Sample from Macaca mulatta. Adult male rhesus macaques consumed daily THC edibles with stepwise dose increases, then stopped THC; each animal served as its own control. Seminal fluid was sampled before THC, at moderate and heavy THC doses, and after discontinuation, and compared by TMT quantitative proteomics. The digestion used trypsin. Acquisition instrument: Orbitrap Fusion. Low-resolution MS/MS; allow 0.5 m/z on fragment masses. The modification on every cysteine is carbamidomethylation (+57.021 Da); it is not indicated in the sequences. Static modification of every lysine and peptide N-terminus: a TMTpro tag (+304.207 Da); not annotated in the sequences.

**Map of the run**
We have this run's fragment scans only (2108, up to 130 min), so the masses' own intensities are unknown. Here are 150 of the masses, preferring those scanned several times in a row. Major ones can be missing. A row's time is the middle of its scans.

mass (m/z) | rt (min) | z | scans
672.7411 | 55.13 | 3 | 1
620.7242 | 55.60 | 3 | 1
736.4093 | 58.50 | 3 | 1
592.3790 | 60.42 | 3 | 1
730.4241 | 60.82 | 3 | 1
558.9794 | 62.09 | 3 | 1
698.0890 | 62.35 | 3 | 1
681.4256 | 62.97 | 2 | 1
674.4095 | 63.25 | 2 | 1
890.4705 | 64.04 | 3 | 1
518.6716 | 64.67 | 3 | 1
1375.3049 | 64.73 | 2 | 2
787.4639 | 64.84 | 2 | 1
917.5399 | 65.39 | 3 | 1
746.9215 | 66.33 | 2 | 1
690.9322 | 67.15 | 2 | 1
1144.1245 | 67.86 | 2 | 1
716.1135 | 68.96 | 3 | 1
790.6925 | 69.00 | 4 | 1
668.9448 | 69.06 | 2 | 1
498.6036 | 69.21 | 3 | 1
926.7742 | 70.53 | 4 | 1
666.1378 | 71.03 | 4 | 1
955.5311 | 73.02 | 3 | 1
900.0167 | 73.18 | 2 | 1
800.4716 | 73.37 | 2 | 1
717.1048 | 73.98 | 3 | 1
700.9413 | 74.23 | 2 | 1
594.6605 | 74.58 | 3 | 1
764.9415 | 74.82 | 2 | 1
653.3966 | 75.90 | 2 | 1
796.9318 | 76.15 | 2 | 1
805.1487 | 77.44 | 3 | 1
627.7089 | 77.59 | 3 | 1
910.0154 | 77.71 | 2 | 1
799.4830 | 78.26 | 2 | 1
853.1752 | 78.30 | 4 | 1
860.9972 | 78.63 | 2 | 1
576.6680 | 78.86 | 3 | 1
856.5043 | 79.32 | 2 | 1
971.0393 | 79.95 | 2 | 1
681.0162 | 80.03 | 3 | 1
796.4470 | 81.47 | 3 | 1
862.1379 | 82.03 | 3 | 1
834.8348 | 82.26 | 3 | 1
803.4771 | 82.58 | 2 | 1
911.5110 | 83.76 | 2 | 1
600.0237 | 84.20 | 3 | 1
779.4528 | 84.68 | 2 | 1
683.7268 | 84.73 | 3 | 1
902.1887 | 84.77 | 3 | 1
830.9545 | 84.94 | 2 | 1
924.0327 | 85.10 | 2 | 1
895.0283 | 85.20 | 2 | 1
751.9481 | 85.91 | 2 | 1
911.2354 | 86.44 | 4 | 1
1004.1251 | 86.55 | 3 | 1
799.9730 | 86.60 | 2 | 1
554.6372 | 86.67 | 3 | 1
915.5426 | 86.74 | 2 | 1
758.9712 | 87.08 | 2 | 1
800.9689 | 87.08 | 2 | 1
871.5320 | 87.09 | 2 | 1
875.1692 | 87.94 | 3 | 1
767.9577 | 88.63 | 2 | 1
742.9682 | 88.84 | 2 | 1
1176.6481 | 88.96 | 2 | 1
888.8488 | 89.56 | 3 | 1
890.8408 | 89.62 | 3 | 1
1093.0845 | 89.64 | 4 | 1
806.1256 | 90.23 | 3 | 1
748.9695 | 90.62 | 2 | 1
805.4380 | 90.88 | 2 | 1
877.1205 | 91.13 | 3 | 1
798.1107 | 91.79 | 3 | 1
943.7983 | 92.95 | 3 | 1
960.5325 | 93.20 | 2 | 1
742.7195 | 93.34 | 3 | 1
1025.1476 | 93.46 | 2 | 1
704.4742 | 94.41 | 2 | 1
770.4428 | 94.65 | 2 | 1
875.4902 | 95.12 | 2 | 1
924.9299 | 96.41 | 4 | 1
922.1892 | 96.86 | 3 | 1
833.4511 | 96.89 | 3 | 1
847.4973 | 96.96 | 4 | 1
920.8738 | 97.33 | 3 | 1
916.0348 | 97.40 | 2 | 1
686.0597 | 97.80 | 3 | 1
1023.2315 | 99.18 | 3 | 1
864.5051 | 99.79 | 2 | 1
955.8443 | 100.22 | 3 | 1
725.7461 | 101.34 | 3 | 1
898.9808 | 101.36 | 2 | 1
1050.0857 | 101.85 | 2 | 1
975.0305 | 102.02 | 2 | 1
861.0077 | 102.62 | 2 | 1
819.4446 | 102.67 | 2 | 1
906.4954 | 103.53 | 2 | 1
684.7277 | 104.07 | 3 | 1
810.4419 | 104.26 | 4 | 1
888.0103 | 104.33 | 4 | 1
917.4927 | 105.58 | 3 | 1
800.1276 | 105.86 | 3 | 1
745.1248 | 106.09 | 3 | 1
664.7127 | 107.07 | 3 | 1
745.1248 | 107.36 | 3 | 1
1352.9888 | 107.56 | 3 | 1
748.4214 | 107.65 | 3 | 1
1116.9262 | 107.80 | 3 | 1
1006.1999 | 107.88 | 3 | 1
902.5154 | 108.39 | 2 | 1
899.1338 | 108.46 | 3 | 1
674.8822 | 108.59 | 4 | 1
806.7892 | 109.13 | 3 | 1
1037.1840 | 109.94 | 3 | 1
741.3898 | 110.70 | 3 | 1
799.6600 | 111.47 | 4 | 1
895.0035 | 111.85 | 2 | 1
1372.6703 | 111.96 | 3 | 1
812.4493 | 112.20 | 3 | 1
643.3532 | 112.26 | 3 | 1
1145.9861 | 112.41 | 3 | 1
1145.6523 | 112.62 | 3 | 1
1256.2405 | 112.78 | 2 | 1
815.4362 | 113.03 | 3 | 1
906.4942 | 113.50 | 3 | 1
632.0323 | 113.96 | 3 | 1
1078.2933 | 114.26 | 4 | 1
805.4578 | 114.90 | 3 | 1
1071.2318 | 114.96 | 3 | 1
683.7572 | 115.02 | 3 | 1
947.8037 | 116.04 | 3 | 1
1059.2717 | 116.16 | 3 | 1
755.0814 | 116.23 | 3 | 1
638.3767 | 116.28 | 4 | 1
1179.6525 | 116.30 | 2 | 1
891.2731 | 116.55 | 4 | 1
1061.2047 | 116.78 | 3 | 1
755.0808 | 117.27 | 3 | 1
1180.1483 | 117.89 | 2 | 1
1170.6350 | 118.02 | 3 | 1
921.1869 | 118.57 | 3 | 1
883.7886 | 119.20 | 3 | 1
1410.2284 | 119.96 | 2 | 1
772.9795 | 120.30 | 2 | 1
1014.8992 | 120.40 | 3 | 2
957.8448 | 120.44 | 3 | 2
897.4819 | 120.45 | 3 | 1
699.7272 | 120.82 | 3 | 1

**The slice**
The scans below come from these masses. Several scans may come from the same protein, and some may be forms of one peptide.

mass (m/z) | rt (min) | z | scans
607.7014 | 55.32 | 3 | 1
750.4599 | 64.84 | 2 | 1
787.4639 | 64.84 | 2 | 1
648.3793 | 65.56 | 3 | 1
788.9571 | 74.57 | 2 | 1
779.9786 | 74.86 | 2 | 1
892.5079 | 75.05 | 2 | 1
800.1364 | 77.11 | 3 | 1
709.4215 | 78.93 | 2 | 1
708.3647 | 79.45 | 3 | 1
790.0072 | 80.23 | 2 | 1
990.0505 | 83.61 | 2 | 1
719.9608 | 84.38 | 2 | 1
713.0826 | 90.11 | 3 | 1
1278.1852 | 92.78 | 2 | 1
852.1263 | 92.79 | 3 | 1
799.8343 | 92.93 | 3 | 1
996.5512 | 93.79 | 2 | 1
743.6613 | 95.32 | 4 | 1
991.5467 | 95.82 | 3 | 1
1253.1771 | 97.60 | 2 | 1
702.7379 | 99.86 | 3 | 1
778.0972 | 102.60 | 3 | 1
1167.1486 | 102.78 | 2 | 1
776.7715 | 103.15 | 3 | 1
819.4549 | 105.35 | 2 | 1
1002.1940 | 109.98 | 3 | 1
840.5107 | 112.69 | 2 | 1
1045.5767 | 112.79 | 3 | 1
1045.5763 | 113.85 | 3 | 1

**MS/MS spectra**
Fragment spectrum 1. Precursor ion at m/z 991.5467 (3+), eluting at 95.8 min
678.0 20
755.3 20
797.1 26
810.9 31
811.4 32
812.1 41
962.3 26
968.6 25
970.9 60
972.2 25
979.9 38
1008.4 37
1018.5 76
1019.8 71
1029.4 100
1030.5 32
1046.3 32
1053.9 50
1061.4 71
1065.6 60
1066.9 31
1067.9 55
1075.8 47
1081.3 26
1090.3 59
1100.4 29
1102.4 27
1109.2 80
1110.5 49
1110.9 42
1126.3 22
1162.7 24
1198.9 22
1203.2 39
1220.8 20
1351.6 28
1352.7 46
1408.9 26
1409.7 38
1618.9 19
Best hit: LLQDKFPGIPSPLDAAVECHR picked at isotope +1 (confidence 40%) or none of these (confidence 60%)
Annotated peaks:
mz,ion
1065.6,b14^2
1008.4,b13^2
810.9,b9^2
1351.6,y12
1618.9,y15

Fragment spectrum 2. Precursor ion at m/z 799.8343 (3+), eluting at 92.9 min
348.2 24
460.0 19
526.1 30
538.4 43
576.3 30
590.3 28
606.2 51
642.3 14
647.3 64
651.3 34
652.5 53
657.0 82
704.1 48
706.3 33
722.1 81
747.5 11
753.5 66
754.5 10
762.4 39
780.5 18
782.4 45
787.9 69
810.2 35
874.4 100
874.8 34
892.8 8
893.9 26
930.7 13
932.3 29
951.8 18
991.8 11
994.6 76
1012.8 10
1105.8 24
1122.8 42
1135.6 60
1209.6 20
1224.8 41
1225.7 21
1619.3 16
Best hit: AKEIGADLVLQISK (confidence 99%)
Annotated peaks:
mz,ion
874.4,b11^2
753.5,b9^2
647.3,b7^2
704.1,b8^2
538.4,y2
810.2,b10^2
651.3,y3
526.1,b4^2
590.3,b6^2
348.2,a1
780.5,a2
930.7,b12^2
991.8,y6
892.8,y5

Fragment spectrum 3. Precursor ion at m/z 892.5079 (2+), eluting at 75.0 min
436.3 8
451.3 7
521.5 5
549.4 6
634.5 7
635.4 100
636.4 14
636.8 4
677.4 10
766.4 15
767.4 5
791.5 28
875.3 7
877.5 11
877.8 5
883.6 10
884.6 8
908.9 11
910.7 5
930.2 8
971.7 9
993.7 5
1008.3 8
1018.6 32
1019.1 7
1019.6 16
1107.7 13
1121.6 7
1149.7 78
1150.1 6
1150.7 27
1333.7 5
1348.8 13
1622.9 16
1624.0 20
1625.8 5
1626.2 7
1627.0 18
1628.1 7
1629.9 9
Best hit: MLQNVQMPSK (confidence 99%)
Annotated peaks:
mz,ion
635.4,y3
1149.7,b7
1018.6,b6
791.5,b4
766.4,y4
636.4,y3+i
1348.8,y9
1107.7,y7
877.5,y5-NH3
677.4,b3
883.6,precursor-H2O^2
436.3,b1
451.3,y1
1121.6,a7
549.4,b2
1333.7,b9
993.7,y6
767.4,y4+i

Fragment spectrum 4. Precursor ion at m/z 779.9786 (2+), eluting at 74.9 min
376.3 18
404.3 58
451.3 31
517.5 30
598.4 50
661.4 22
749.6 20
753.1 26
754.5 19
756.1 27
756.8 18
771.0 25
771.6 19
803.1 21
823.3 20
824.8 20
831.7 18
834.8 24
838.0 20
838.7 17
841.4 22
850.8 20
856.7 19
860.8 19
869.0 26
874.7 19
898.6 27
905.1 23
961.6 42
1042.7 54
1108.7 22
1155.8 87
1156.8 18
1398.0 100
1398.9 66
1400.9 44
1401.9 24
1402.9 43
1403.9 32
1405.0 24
Best hit: VLGSGSGVFK (confidence 99%)
Annotated peaks:
mz,ion
1155.8,y9
404.3,b1
1042.7,y8
598.4,y2
961.6,b8
451.3,y1
517.5,b2
898.6,y6
771.0,precursor-H2O^2
1108.7,b9
841.4,y5
661.4,b4
754.5,y4
1156.8,y9+i
376.3,a1

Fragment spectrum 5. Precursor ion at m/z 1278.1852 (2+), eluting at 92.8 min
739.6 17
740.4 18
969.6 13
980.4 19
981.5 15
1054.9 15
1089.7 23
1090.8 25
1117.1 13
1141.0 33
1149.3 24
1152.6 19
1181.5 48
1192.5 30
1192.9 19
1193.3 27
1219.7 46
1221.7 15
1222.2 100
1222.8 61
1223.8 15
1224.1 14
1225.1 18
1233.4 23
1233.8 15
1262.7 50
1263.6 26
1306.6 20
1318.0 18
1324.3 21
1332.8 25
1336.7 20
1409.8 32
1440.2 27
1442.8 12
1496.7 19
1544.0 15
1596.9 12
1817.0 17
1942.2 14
Best hit: IYQGNTLQISYMVCQK picked at isotope +1 (confidence 40%) or IYQGNTLQ(+0.98)ISYMVCQK (confidence 20%) or IYQGN(+0.98)TLQISYMVCQK (confidence 10%) or none of these (confidence 30%)
The extra dalton could be deamidation or an isotope peak.
Annotated peaks (best match):
mz,ion
1222.8,b8
1219.7,y7
1332.8,y8
739.6,y3
1223.8,b8+i
969.6,y5
1442.8,y9-H2O

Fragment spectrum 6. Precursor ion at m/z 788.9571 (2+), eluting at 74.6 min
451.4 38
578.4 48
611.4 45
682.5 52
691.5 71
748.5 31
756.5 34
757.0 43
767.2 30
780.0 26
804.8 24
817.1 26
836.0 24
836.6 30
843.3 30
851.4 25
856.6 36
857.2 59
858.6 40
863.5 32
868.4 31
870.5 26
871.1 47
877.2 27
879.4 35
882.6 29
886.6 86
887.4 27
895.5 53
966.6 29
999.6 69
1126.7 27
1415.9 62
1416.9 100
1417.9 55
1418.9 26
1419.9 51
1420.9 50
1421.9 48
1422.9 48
Best hit: SSVLGFACK (confidence 99%)
Annotated peaks:
mz,ion
886.6,y5
691.5,b4
999.6,y6
895.5,b6
682.5,y3
578.4,b3
611.4,y2
451.4,y1
748.5,b5
966.6,b7
887.4,y5+i
1126.7,b8
780.0,precursor-H2O^2

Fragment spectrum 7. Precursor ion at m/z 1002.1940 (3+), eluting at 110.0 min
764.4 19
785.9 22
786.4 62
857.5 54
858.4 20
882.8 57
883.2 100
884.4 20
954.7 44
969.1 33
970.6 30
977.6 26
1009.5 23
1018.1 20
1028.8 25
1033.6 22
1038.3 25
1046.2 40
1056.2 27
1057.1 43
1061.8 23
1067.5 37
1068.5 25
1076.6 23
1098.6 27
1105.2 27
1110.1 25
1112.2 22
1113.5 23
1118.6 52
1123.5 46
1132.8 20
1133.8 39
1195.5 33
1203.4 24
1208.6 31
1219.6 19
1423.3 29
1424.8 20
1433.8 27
Best hit: LGCEVLGVSVDSQFTHLAWINTPR picked at isotope +1 (confidence 85%) or none of these (confidence 15%)
Annotated peaks:
mz,ion
786.4,y6
857.5,y7
1208.6,y10
970.6,y8
1433.8,b11
1110.1,b18^2
1033.6,b7
785.9,y13^2
1132.8,b8
858.4,y7+i
764.4,b4
1219.6,b9

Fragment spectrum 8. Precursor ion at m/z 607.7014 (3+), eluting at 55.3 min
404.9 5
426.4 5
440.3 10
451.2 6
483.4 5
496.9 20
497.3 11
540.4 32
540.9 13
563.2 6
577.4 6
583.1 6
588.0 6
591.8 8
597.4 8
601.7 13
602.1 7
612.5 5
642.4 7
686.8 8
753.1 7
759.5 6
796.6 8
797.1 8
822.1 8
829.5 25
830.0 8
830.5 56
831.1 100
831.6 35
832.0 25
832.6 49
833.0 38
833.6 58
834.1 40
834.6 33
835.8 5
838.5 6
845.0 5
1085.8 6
Best hit: KAALSMCK (confidence 90%)
Annotated peaks:
mz,ion
540.4,b5^2
829.5,y4
496.9,b4^2
601.7,precursor-H2O^3
440.3,b3^2
451.2,y1
404.9,b2^2

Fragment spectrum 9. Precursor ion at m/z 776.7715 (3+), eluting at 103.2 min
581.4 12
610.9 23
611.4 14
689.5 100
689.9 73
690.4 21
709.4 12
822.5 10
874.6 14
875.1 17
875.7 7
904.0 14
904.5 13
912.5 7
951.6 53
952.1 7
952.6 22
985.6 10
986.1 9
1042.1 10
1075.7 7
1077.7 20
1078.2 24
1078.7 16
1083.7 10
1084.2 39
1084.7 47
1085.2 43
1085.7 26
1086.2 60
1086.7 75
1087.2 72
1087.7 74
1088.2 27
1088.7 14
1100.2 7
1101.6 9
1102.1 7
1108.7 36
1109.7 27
Best hit: FEQLELRPVLYNYLAR (confidence 99%)
Annotated peaks:
mz,ion
689.5,y11^2
951.6,b5
1108.7,y9
1109.7,y9+i
610.9,b7^2
1077.7,b15^2
874.6,y14^2
904.0,b12^2
709.4,b3
581.4,b2
985.6,b13^2
1042.1,b14^2
822.5,b4
912.5,y7

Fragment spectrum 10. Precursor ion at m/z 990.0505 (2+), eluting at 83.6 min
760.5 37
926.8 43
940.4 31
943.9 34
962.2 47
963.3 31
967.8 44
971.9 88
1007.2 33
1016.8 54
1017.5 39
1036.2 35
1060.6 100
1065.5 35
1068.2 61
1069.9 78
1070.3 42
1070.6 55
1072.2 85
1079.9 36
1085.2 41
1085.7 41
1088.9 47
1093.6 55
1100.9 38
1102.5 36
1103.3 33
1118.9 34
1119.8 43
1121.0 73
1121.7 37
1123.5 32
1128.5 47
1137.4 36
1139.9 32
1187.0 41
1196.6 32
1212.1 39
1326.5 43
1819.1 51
Best hit: TLQISYMVCQK (confidence 35%) or M(+15.99)TLEGLCLARGPLAR picked at isotope +1 (confidence 20%) or none of these (confidence 45%)
The fragments do not clearly separate these candidates.
Annotated peaks (best match):
mz,ion
760.5,b4

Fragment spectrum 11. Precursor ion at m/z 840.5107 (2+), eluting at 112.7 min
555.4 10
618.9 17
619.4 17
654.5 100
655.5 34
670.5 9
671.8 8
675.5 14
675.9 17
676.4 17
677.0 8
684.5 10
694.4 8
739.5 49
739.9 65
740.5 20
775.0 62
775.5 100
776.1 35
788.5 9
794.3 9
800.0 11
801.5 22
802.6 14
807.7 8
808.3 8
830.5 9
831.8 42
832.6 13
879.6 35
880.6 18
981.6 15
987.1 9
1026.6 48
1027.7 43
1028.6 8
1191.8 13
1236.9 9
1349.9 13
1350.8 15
Best hit: HLVPGAPFLLQAL (confidence 99%)
Annotated peaks:
mz,ion
654.5,b3
739.9,b11^2
775.0,b12^2
1026.6,y10
831.8,precursor-H2O^2
879.6,b6
655.5,b3+i
801.5,y7
880.6,b6+i
618.9,b9^2
675.5,b10^2
802.6,y7+i
1349.9,b10
555.4,b2
1236.9,b9

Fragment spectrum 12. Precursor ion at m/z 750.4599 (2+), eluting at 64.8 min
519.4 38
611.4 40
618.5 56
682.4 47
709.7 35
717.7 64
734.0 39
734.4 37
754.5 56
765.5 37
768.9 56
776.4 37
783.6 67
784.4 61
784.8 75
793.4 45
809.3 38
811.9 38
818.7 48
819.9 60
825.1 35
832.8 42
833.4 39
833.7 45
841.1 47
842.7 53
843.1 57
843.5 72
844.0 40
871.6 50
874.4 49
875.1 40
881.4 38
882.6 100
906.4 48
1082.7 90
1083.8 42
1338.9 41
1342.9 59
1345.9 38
Best hit: ITVVTACK (confidence 99%)
Annotated peaks:
mz,ion
882.6,y5
1082.7,y7
783.6,y4
618.5,b3
871.6,b6-H2O
682.4,y3
1083.8,y7+i
611.4,y2
519.4,b2

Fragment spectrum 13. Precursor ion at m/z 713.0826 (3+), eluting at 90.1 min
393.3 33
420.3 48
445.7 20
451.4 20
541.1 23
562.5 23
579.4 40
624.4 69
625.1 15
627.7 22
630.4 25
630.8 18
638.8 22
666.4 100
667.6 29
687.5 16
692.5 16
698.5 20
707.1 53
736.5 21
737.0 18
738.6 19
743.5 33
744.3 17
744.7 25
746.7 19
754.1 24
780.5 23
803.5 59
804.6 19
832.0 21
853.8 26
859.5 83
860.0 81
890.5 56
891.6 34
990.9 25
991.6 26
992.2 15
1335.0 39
Best hit: DPILFPSFIHSQK (confidence 99%)
Annotated peaks:
mz,ion
666.4,y3
859.5,y12^2
624.4,y8^2
803.5,y4
890.5,b5
707.1,precursor-H2O^3
420.3,b1
579.4,y2
891.6,b5+i
743.5,b4
667.6,y3+i
630.4,b3
541.1,y11^3
736.5,b10^2
451.4,y1
804.6,y4+i
744.3,b4+i

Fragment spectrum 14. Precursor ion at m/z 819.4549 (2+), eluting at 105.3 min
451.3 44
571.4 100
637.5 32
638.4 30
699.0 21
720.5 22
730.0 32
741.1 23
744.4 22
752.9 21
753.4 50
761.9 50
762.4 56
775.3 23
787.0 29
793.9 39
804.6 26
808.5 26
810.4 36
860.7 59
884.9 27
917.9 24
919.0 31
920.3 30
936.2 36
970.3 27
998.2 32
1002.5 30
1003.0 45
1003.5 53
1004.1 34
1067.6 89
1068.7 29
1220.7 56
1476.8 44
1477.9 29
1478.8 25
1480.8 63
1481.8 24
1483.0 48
Best hit: LNMGMTDLLGLR (confidence 90%)
Annotated peaks:
mz,ion
571.4,y5
1067.6,b7
1220.7,y11
810.4,precursor-H2O^2
1068.7,b7+i
720.5,b4

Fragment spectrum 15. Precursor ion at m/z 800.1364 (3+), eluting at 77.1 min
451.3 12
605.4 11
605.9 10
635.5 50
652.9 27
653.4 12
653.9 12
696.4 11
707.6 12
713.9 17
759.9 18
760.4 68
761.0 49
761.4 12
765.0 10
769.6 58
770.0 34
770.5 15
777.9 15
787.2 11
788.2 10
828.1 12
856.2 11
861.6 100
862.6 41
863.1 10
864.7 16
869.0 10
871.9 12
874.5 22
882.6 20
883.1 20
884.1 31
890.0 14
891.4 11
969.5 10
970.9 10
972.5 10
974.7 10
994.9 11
Best hit: VQVLLGAHSLSQPEPSK (confidence 90%)
Annotated peaks:
mz,ion
861.6,y5
769.6,b12^2
635.5,y3
862.6,y5+i
882.6,b14^2
828.1,y13^2
707.6,y10^2
451.3,y1
605.4,b9^2
974.7,b16^2

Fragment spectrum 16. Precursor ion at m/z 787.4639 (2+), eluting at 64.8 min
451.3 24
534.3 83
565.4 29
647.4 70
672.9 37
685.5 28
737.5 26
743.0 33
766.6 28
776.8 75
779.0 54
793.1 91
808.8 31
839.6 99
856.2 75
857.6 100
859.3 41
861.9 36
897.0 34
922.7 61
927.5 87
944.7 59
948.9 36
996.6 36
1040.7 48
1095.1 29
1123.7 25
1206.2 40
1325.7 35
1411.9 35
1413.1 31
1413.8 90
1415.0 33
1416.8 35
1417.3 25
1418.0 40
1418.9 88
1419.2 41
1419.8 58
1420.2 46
Best hit: ASALFQSNK (confidence 98%)
Annotated peaks:
mz,ion
927.5,y5
534.3,b3
647.4,b4
922.7,b6
1040.7,y6
565.4,y2
766.6,a5
1123.7,b8
451.3,y1

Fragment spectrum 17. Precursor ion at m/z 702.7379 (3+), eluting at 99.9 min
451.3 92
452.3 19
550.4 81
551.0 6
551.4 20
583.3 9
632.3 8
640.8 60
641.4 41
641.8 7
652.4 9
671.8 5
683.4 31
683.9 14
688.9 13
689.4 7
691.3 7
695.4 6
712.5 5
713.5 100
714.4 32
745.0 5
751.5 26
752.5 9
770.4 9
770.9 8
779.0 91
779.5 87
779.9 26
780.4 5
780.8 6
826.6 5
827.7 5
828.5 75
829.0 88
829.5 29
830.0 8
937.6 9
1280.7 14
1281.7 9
Best hit: LAYVWNNDIYVK (confidence 90%)
Annotated peaks:
mz,ion
713.5,y3
451.3,y1
779.0,b10^2
550.4,y2
828.5,b11^2
640.8,b8^2
714.4,y3+i
751.5,b4
452.3,y1+i
1280.7,b8
583.3,b7^2
1281.7,b8+i
652.4,b3
937.6,b5
752.5,b4+i
695.4,y3-H2O
826.6,y4

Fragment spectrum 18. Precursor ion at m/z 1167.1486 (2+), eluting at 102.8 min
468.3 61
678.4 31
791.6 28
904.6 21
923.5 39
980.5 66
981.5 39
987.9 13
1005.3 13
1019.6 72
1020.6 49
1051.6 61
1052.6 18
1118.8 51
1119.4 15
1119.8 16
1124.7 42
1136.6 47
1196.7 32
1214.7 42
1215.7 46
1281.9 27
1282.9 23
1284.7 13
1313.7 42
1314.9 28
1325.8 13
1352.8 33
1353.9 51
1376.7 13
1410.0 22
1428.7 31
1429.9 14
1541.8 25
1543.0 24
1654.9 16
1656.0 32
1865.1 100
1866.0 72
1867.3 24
Best hit: YPLLLDVYAGPCSQK picked at isotope +1 (confidence 99%)
Annotated peaks:
mz,ion
1865.1,y14
1866.0,y14+i
1019.6,b6
980.5,y6
468.3,b1
1051.6,y7
1118.8,b7
1020.6,b6+i
1214.7,y8
1313.7,y9
923.5,y5
981.5,y6+i
1352.8,b9
1428.7,y10
678.4,b3
1314.9,y9+i
791.6,b4
1281.9,b8
1541.8,y11
1543.0,y11+i
1282.9,b8+i
1410.0,b10
904.6,b5
1052.6,y7+i
1654.9,y12
1429.9,y10+i

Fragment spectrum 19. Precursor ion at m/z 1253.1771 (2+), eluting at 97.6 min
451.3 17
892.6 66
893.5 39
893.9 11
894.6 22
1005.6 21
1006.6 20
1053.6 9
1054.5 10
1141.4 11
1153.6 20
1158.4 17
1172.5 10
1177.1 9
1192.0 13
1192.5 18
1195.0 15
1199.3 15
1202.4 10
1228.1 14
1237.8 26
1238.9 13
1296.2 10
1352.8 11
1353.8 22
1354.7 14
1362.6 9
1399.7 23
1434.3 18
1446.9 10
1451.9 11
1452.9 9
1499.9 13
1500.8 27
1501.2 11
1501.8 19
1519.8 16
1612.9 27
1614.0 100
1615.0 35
Best hit: AQGFTEDSIVFLPQ(+0.98)TDK (confidence 30%) or AQGFTEDSIVFLPQTDK picked at isotope +1 (confidence 20%) or AQ(+0.98)GFTEDSIVFLPQTDK (confidence 20%) or none of these (confidence 30%)
Annotated peaks (best match):
mz,ion
1612.9,b12
1006.6,y6
1153.6,y7
451.3,y1
1499.9,b11
1352.8,b10
1053.6,b7

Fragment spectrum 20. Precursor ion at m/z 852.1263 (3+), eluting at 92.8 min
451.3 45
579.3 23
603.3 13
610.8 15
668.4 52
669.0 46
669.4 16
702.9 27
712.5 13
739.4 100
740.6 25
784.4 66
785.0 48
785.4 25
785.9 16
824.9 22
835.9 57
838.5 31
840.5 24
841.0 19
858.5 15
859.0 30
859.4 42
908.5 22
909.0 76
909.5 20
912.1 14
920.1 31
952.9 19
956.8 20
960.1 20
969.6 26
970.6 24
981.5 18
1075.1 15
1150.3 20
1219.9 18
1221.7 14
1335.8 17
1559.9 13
Best hit: IYQGNTLQISYMVCQK (confidence 90%)
Annotated peaks:
mz,ion
739.4,y3
784.4,b11-H2O^2
668.4,b9^2
451.3,y1
859.4,b12^2
838.5,y4
702.9,b10-H2O^2
969.6,y5
740.6,y3+i
579.3,y2
908.5,b13^2
981.5,b6
1335.8,b9

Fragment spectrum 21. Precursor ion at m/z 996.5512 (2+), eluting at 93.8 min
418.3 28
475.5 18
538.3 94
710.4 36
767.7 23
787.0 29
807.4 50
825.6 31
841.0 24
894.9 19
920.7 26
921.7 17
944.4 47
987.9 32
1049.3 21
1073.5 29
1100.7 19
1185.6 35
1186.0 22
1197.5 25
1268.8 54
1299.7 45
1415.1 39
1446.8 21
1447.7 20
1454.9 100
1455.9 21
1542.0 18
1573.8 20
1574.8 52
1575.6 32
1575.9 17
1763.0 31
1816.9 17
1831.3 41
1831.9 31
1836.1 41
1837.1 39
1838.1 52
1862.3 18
Best hit: IGAFNIQSFGDSK (confidence 99%)
Annotated peaks:
mz,ion
1454.9,b11
538.3,y2
1574.8,y12
807.4,b5
944.4,y6
1299.7,y9
710.4,y4
1185.6,y8
987.9,precursor-H2O^2
418.3,b1
920.7,b6
1455.9,b11+i
1446.8,y10
1447.7,y10+i
1542.0,b12
475.5,b2
921.7,b6+i

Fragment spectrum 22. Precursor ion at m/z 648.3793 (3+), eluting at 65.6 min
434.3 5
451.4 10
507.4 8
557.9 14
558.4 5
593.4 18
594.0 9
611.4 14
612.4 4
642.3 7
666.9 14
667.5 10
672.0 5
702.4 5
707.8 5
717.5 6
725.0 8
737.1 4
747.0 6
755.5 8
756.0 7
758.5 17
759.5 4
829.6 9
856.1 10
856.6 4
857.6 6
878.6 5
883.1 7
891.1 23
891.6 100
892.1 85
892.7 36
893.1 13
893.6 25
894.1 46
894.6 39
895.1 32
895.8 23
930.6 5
Best hit: EKFTAFCK (confidence 99%)
Annotated peaks:
mz,ion
593.4,b5^2 or y2-H2O
758.5,y3
611.4,y2
557.9,b4^2
666.9,b6^2
451.4,y1
829.6,y4
755.5,y7^2
507.4,b3^2
930.6,y5
612.4,y2+i
759.5,y3+i

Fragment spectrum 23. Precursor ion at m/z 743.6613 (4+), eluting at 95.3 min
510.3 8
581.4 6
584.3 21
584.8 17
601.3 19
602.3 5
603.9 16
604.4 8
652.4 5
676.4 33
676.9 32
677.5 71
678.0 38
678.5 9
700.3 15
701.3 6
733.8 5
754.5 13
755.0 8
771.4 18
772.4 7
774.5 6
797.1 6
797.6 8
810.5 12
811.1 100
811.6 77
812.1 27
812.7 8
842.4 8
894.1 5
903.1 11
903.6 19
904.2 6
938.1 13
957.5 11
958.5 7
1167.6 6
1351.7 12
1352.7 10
Best hit: LLQDKFPGIPSPLDAAVECHR (confidence 99%)
Annotated peaks:
mz,ion
811.1,b9^2
677.5,b6^2
676.4,y12^2
584.3,y10^2 or y4-NH3
601.3,y4
771.4,y6
603.9,b5^2
700.3,y5
754.5,b8^2
1351.7,y12
957.5,y8
903.1,b11^2
1352.7,y12+i
842.4,y7
772.4,y6+i
958.5,y8+i
1167.6,y10
774.5,b4
701.3,y5+i
602.3,y4+i
894.1,b11-H2O^2

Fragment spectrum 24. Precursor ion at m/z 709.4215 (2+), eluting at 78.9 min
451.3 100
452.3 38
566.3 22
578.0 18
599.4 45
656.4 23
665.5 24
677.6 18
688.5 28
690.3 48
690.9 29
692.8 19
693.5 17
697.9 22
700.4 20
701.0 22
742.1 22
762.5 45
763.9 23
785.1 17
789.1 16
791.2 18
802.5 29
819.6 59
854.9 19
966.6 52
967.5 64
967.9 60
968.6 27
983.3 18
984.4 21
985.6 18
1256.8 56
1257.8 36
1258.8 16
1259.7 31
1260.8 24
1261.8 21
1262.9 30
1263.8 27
Best hit: FFGPVDK (confidence 99%)
Annotated peaks:
mz,ion
451.3,y1
967.5,b6
819.6,y5
966.6,y6
599.4,b2
762.5,y4
802.5,y5-NH3
665.5,y3
656.4,b3
566.3,y2
700.4,precursor-H2O^2

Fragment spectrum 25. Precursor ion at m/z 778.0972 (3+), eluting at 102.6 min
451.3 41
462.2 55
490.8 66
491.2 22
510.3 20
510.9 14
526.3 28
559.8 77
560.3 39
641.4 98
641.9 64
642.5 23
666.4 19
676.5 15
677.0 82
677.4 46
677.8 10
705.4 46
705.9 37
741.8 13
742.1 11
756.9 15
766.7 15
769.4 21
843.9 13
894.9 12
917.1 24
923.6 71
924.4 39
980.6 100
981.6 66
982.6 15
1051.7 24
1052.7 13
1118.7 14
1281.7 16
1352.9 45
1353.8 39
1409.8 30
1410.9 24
Best hit: YPLLLDVYAGPCSQK (confidence 90%)
Annotated peaks:
mz,ion
980.6,y6
641.4,b8^2
677.0,b9^2
559.8,b7^2
923.6,y5
490.8,y6^2
981.6,y6+i
462.2,y5^2
705.4,b10^2
1352.9,b9
451.3,y1
924.4,y5+i
1353.8,b9+i
1409.8,b10
526.3,y7^2
1410.9,b10+i
1051.7,y7
666.4,y3
1281.7,b8
1118.7,b7
1052.7,y7+i

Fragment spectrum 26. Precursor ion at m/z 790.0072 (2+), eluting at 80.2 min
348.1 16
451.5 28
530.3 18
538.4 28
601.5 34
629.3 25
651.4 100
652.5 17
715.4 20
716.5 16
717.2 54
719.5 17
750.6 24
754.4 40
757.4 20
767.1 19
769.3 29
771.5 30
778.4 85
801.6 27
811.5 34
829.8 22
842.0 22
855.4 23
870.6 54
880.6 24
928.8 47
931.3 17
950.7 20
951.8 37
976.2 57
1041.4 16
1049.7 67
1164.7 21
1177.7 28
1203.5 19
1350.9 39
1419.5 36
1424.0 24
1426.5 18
Best hit: AKQLQARR (confidence 30%) or ALLINALDK (confidence 30%) or none of these (confidence 40%)
The fragments do not clearly separate these candidates.
Annotated peaks (best match):
mz,ion
1049.7,b4
771.5,y6
1177.7,b5
1203.5,y7
530.3,y4
348.1,a1

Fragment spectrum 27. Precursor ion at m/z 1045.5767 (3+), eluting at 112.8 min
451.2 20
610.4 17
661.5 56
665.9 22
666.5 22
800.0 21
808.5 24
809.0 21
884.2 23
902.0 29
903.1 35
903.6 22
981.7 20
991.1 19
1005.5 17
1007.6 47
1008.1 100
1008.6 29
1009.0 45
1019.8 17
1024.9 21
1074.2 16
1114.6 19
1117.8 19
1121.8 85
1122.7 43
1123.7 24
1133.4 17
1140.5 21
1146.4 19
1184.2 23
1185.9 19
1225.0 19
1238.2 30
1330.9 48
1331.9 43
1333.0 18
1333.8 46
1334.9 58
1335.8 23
Best hit: RLEVTWQIPSTWPDPESFPLK (confidence 90%)
Annotated peaks:
mz,ion
1121.8,y7
661.5,y3
1330.9,b8
1007.6,b14^2
1333.8,y9
1331.9,b8+i
1122.7,y7+i
903.1,y13^2
665.9,b8^2
903.6,b5
809.0,b11^2
1024.9,y6
451.2,y1

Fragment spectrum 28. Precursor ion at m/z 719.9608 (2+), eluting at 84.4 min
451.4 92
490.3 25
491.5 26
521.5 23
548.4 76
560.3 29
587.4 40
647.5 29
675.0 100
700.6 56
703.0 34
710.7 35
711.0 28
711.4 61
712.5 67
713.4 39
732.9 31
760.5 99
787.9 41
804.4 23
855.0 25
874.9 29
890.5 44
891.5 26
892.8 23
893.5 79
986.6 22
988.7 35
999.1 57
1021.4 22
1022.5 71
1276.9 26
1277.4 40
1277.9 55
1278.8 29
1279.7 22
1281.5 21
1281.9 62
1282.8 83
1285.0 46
Best hit: LQELSLK (confidence 60%) or none of these (confidence 40%)
Annotated peaks:
mz,ion
451.4,y1
893.5,y5
710.7,precursor-H2O^2
988.7,b6
647.5,a3
1021.4,y6

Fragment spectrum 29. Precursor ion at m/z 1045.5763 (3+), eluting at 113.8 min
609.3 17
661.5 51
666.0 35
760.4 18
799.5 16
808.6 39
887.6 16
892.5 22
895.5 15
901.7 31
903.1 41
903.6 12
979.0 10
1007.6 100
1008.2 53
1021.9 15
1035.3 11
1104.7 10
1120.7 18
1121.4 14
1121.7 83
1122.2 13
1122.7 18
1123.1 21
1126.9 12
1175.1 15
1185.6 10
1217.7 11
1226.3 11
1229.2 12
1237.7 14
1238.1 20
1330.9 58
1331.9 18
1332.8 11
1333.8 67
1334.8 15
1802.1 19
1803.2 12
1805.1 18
Same precursor as scan 27. Shared peaks include scan 27's b5, b8, b8^2, b14^2, y3, y7, y9 and y13^2.
Best hit: RLEVTWQIPSTWPDPESFPLK (confidence 90%)
Annotated peaks:
mz,ion
1007.6,b14^2
1121.7,y7
1333.8,y9
1330.9,b8
661.5,y3
903.1,y13^2
808.6,y4
666.0,b8^2
901.7,b12^2
892.5,b12-H2O^2
1238.1,b18^2
1802.1,b12
760.4,y10^2
1331.9,b8+i
1805.1,y13
1120.7,b16^2
609.3,b7^2
799.5,b11-H2O^2
1334.8,y9+i
895.5,y5
903.6,b5
1803.2,b12+i
1217.7,b7
1104.7,y7-NH3

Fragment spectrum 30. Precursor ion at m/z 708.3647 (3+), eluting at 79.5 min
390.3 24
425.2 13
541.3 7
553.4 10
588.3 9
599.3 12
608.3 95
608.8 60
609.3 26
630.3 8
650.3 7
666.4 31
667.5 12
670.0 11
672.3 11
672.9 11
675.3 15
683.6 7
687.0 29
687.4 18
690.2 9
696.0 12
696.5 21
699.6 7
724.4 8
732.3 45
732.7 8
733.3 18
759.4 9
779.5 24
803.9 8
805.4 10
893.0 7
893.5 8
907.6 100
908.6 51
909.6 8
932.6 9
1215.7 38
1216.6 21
Best hit: TM(+15.99)LLQPGESLGSYSYR picked at isotope +1 (confidence 99%)
Annotated peaks:
mz,ion
907.6,b5
608.3,y11^2
908.6,b5+i
732.3,y6
1215.7,y11
666.4,b3
687.0,b10-H2O^2
390.3,b4^2
779.5,b4
1216.6,y11+i
675.3,y5
425.2,y3
599.3,y11-H2O^2
696.0,b10^2
667.5,b3+i
672.3,y12^2
553.4,b2
932.6,y8
588.3,y4
724.4,b11^2
630.3,b9-H2O^2
893.0,b14^2

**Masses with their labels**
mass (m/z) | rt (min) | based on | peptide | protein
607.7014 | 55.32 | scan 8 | KAALSMCK | PTGDS
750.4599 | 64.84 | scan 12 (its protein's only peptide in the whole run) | ITVVTACK | SOSTDC1 (rests on one peptide)
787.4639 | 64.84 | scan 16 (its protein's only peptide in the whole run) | ASALFQSNK | RNASE10 (rests on one peptide)
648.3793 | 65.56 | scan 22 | EKFTAFCK | PTGDS
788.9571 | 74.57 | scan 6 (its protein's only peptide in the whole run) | SSVLGFACK | ENPEP (rests on one peptide)
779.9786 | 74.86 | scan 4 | VLGSGSGVFK | DPP4
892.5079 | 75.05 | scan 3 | MLQNVQMPSK | DPP4
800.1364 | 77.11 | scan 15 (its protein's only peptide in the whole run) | VQVLLGAHSLSQPEPSK | CFD (rests on one peptide)
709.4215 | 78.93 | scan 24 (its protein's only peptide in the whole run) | FFGPVDK | VSIR (rests on one peptide)
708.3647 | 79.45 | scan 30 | TM(+15.99)LLQPGESLGSYSYR picked at isotope +1 | PTGDS
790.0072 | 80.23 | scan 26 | AKQLQARR (only a guess) | -
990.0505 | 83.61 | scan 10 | TLQISYMVCQK (only a guess) | PATE3, if the peptide is right
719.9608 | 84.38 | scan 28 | LQELSLK (uncertain) | -
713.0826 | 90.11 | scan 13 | DPILFPSFIHSQK | CAT
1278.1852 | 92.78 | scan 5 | IYQGNTLQISYMVCQK picked at isotope +1 (only a guess) | PATE3, if the peptide is right
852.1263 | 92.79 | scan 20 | IYQGNTLQISYMVCQK | PATE3
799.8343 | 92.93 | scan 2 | AKEIGADLVLQISK | SORD
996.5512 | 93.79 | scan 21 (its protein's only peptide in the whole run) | IGAFNIQSFGDSK | Deoxyribonuclease (G7NP34) (rests on one peptide)
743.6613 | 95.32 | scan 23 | LLQDKFPGIPSPLDAAVECHR | Hemopexin (G7NE15)
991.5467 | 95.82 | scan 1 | LLQDKFPGIPSPLDAAVECHR picked at isotope +1 (only a guess) | Hemopexin (G7NE15), if the peptide is right
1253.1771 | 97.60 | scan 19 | AQGFTEDSIVFLPQ(+0.98)TDK (only a guess) | PTGDS, if the peptide is right
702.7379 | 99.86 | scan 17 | LAYVWNNDIYVK | DPP4
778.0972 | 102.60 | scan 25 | YPLLLDVYAGPCSQK | DPP4
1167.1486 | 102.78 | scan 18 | YPLLLDVYAGPCSQK picked at isotope +1 | DPP4
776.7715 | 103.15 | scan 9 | FEQLELRPVLYNYLAR | Uncharacterized protein (A0A1D5Q2R8)
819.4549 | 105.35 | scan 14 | LNMGMTDLLGLR | Uncharacterized protein (A0A1D5Q2R8)
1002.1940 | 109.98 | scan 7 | LGCEVLGVSVDSQFTHLAWINTPR picked at isotope +1 | PRDX2
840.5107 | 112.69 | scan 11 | HLVPGAPFLLQAL | Uncharacterized protein (A0A1D5Q2R8)
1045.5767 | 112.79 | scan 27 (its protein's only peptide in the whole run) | RLEVTWQIPSTWPDPESFPLK | CNTFR (rests on one peptide)
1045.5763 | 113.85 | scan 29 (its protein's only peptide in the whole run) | RLEVTWQIPSTWPDPESFPLK | CNTFR (rests on one peptide)

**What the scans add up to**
- Scans 3, 4, 17, 18 and 25: 4 peptides of Dipeptidyl peptidase 4 (DPP4, F6VRB0). These scans cover residues 164-175, 503-512, 540-554 and 639-648 of its 766 residues.
- Scans 8, 22 and 30: 3 peptides of Prostaglandin-H2 D-isomerase (PTGDS, F7EEW0). These scans cover residues 59-66, 93-108 and 161-168 of its 190 residues. Scan 19 may belong here too.
- Scans 9, 11 and 14: 3 peptides of Uncharacterized protein (LOC721200, A0A1D5Q2R8). These scans cover residues 325-336, 376-388 and 845-860 of its 1743 residues.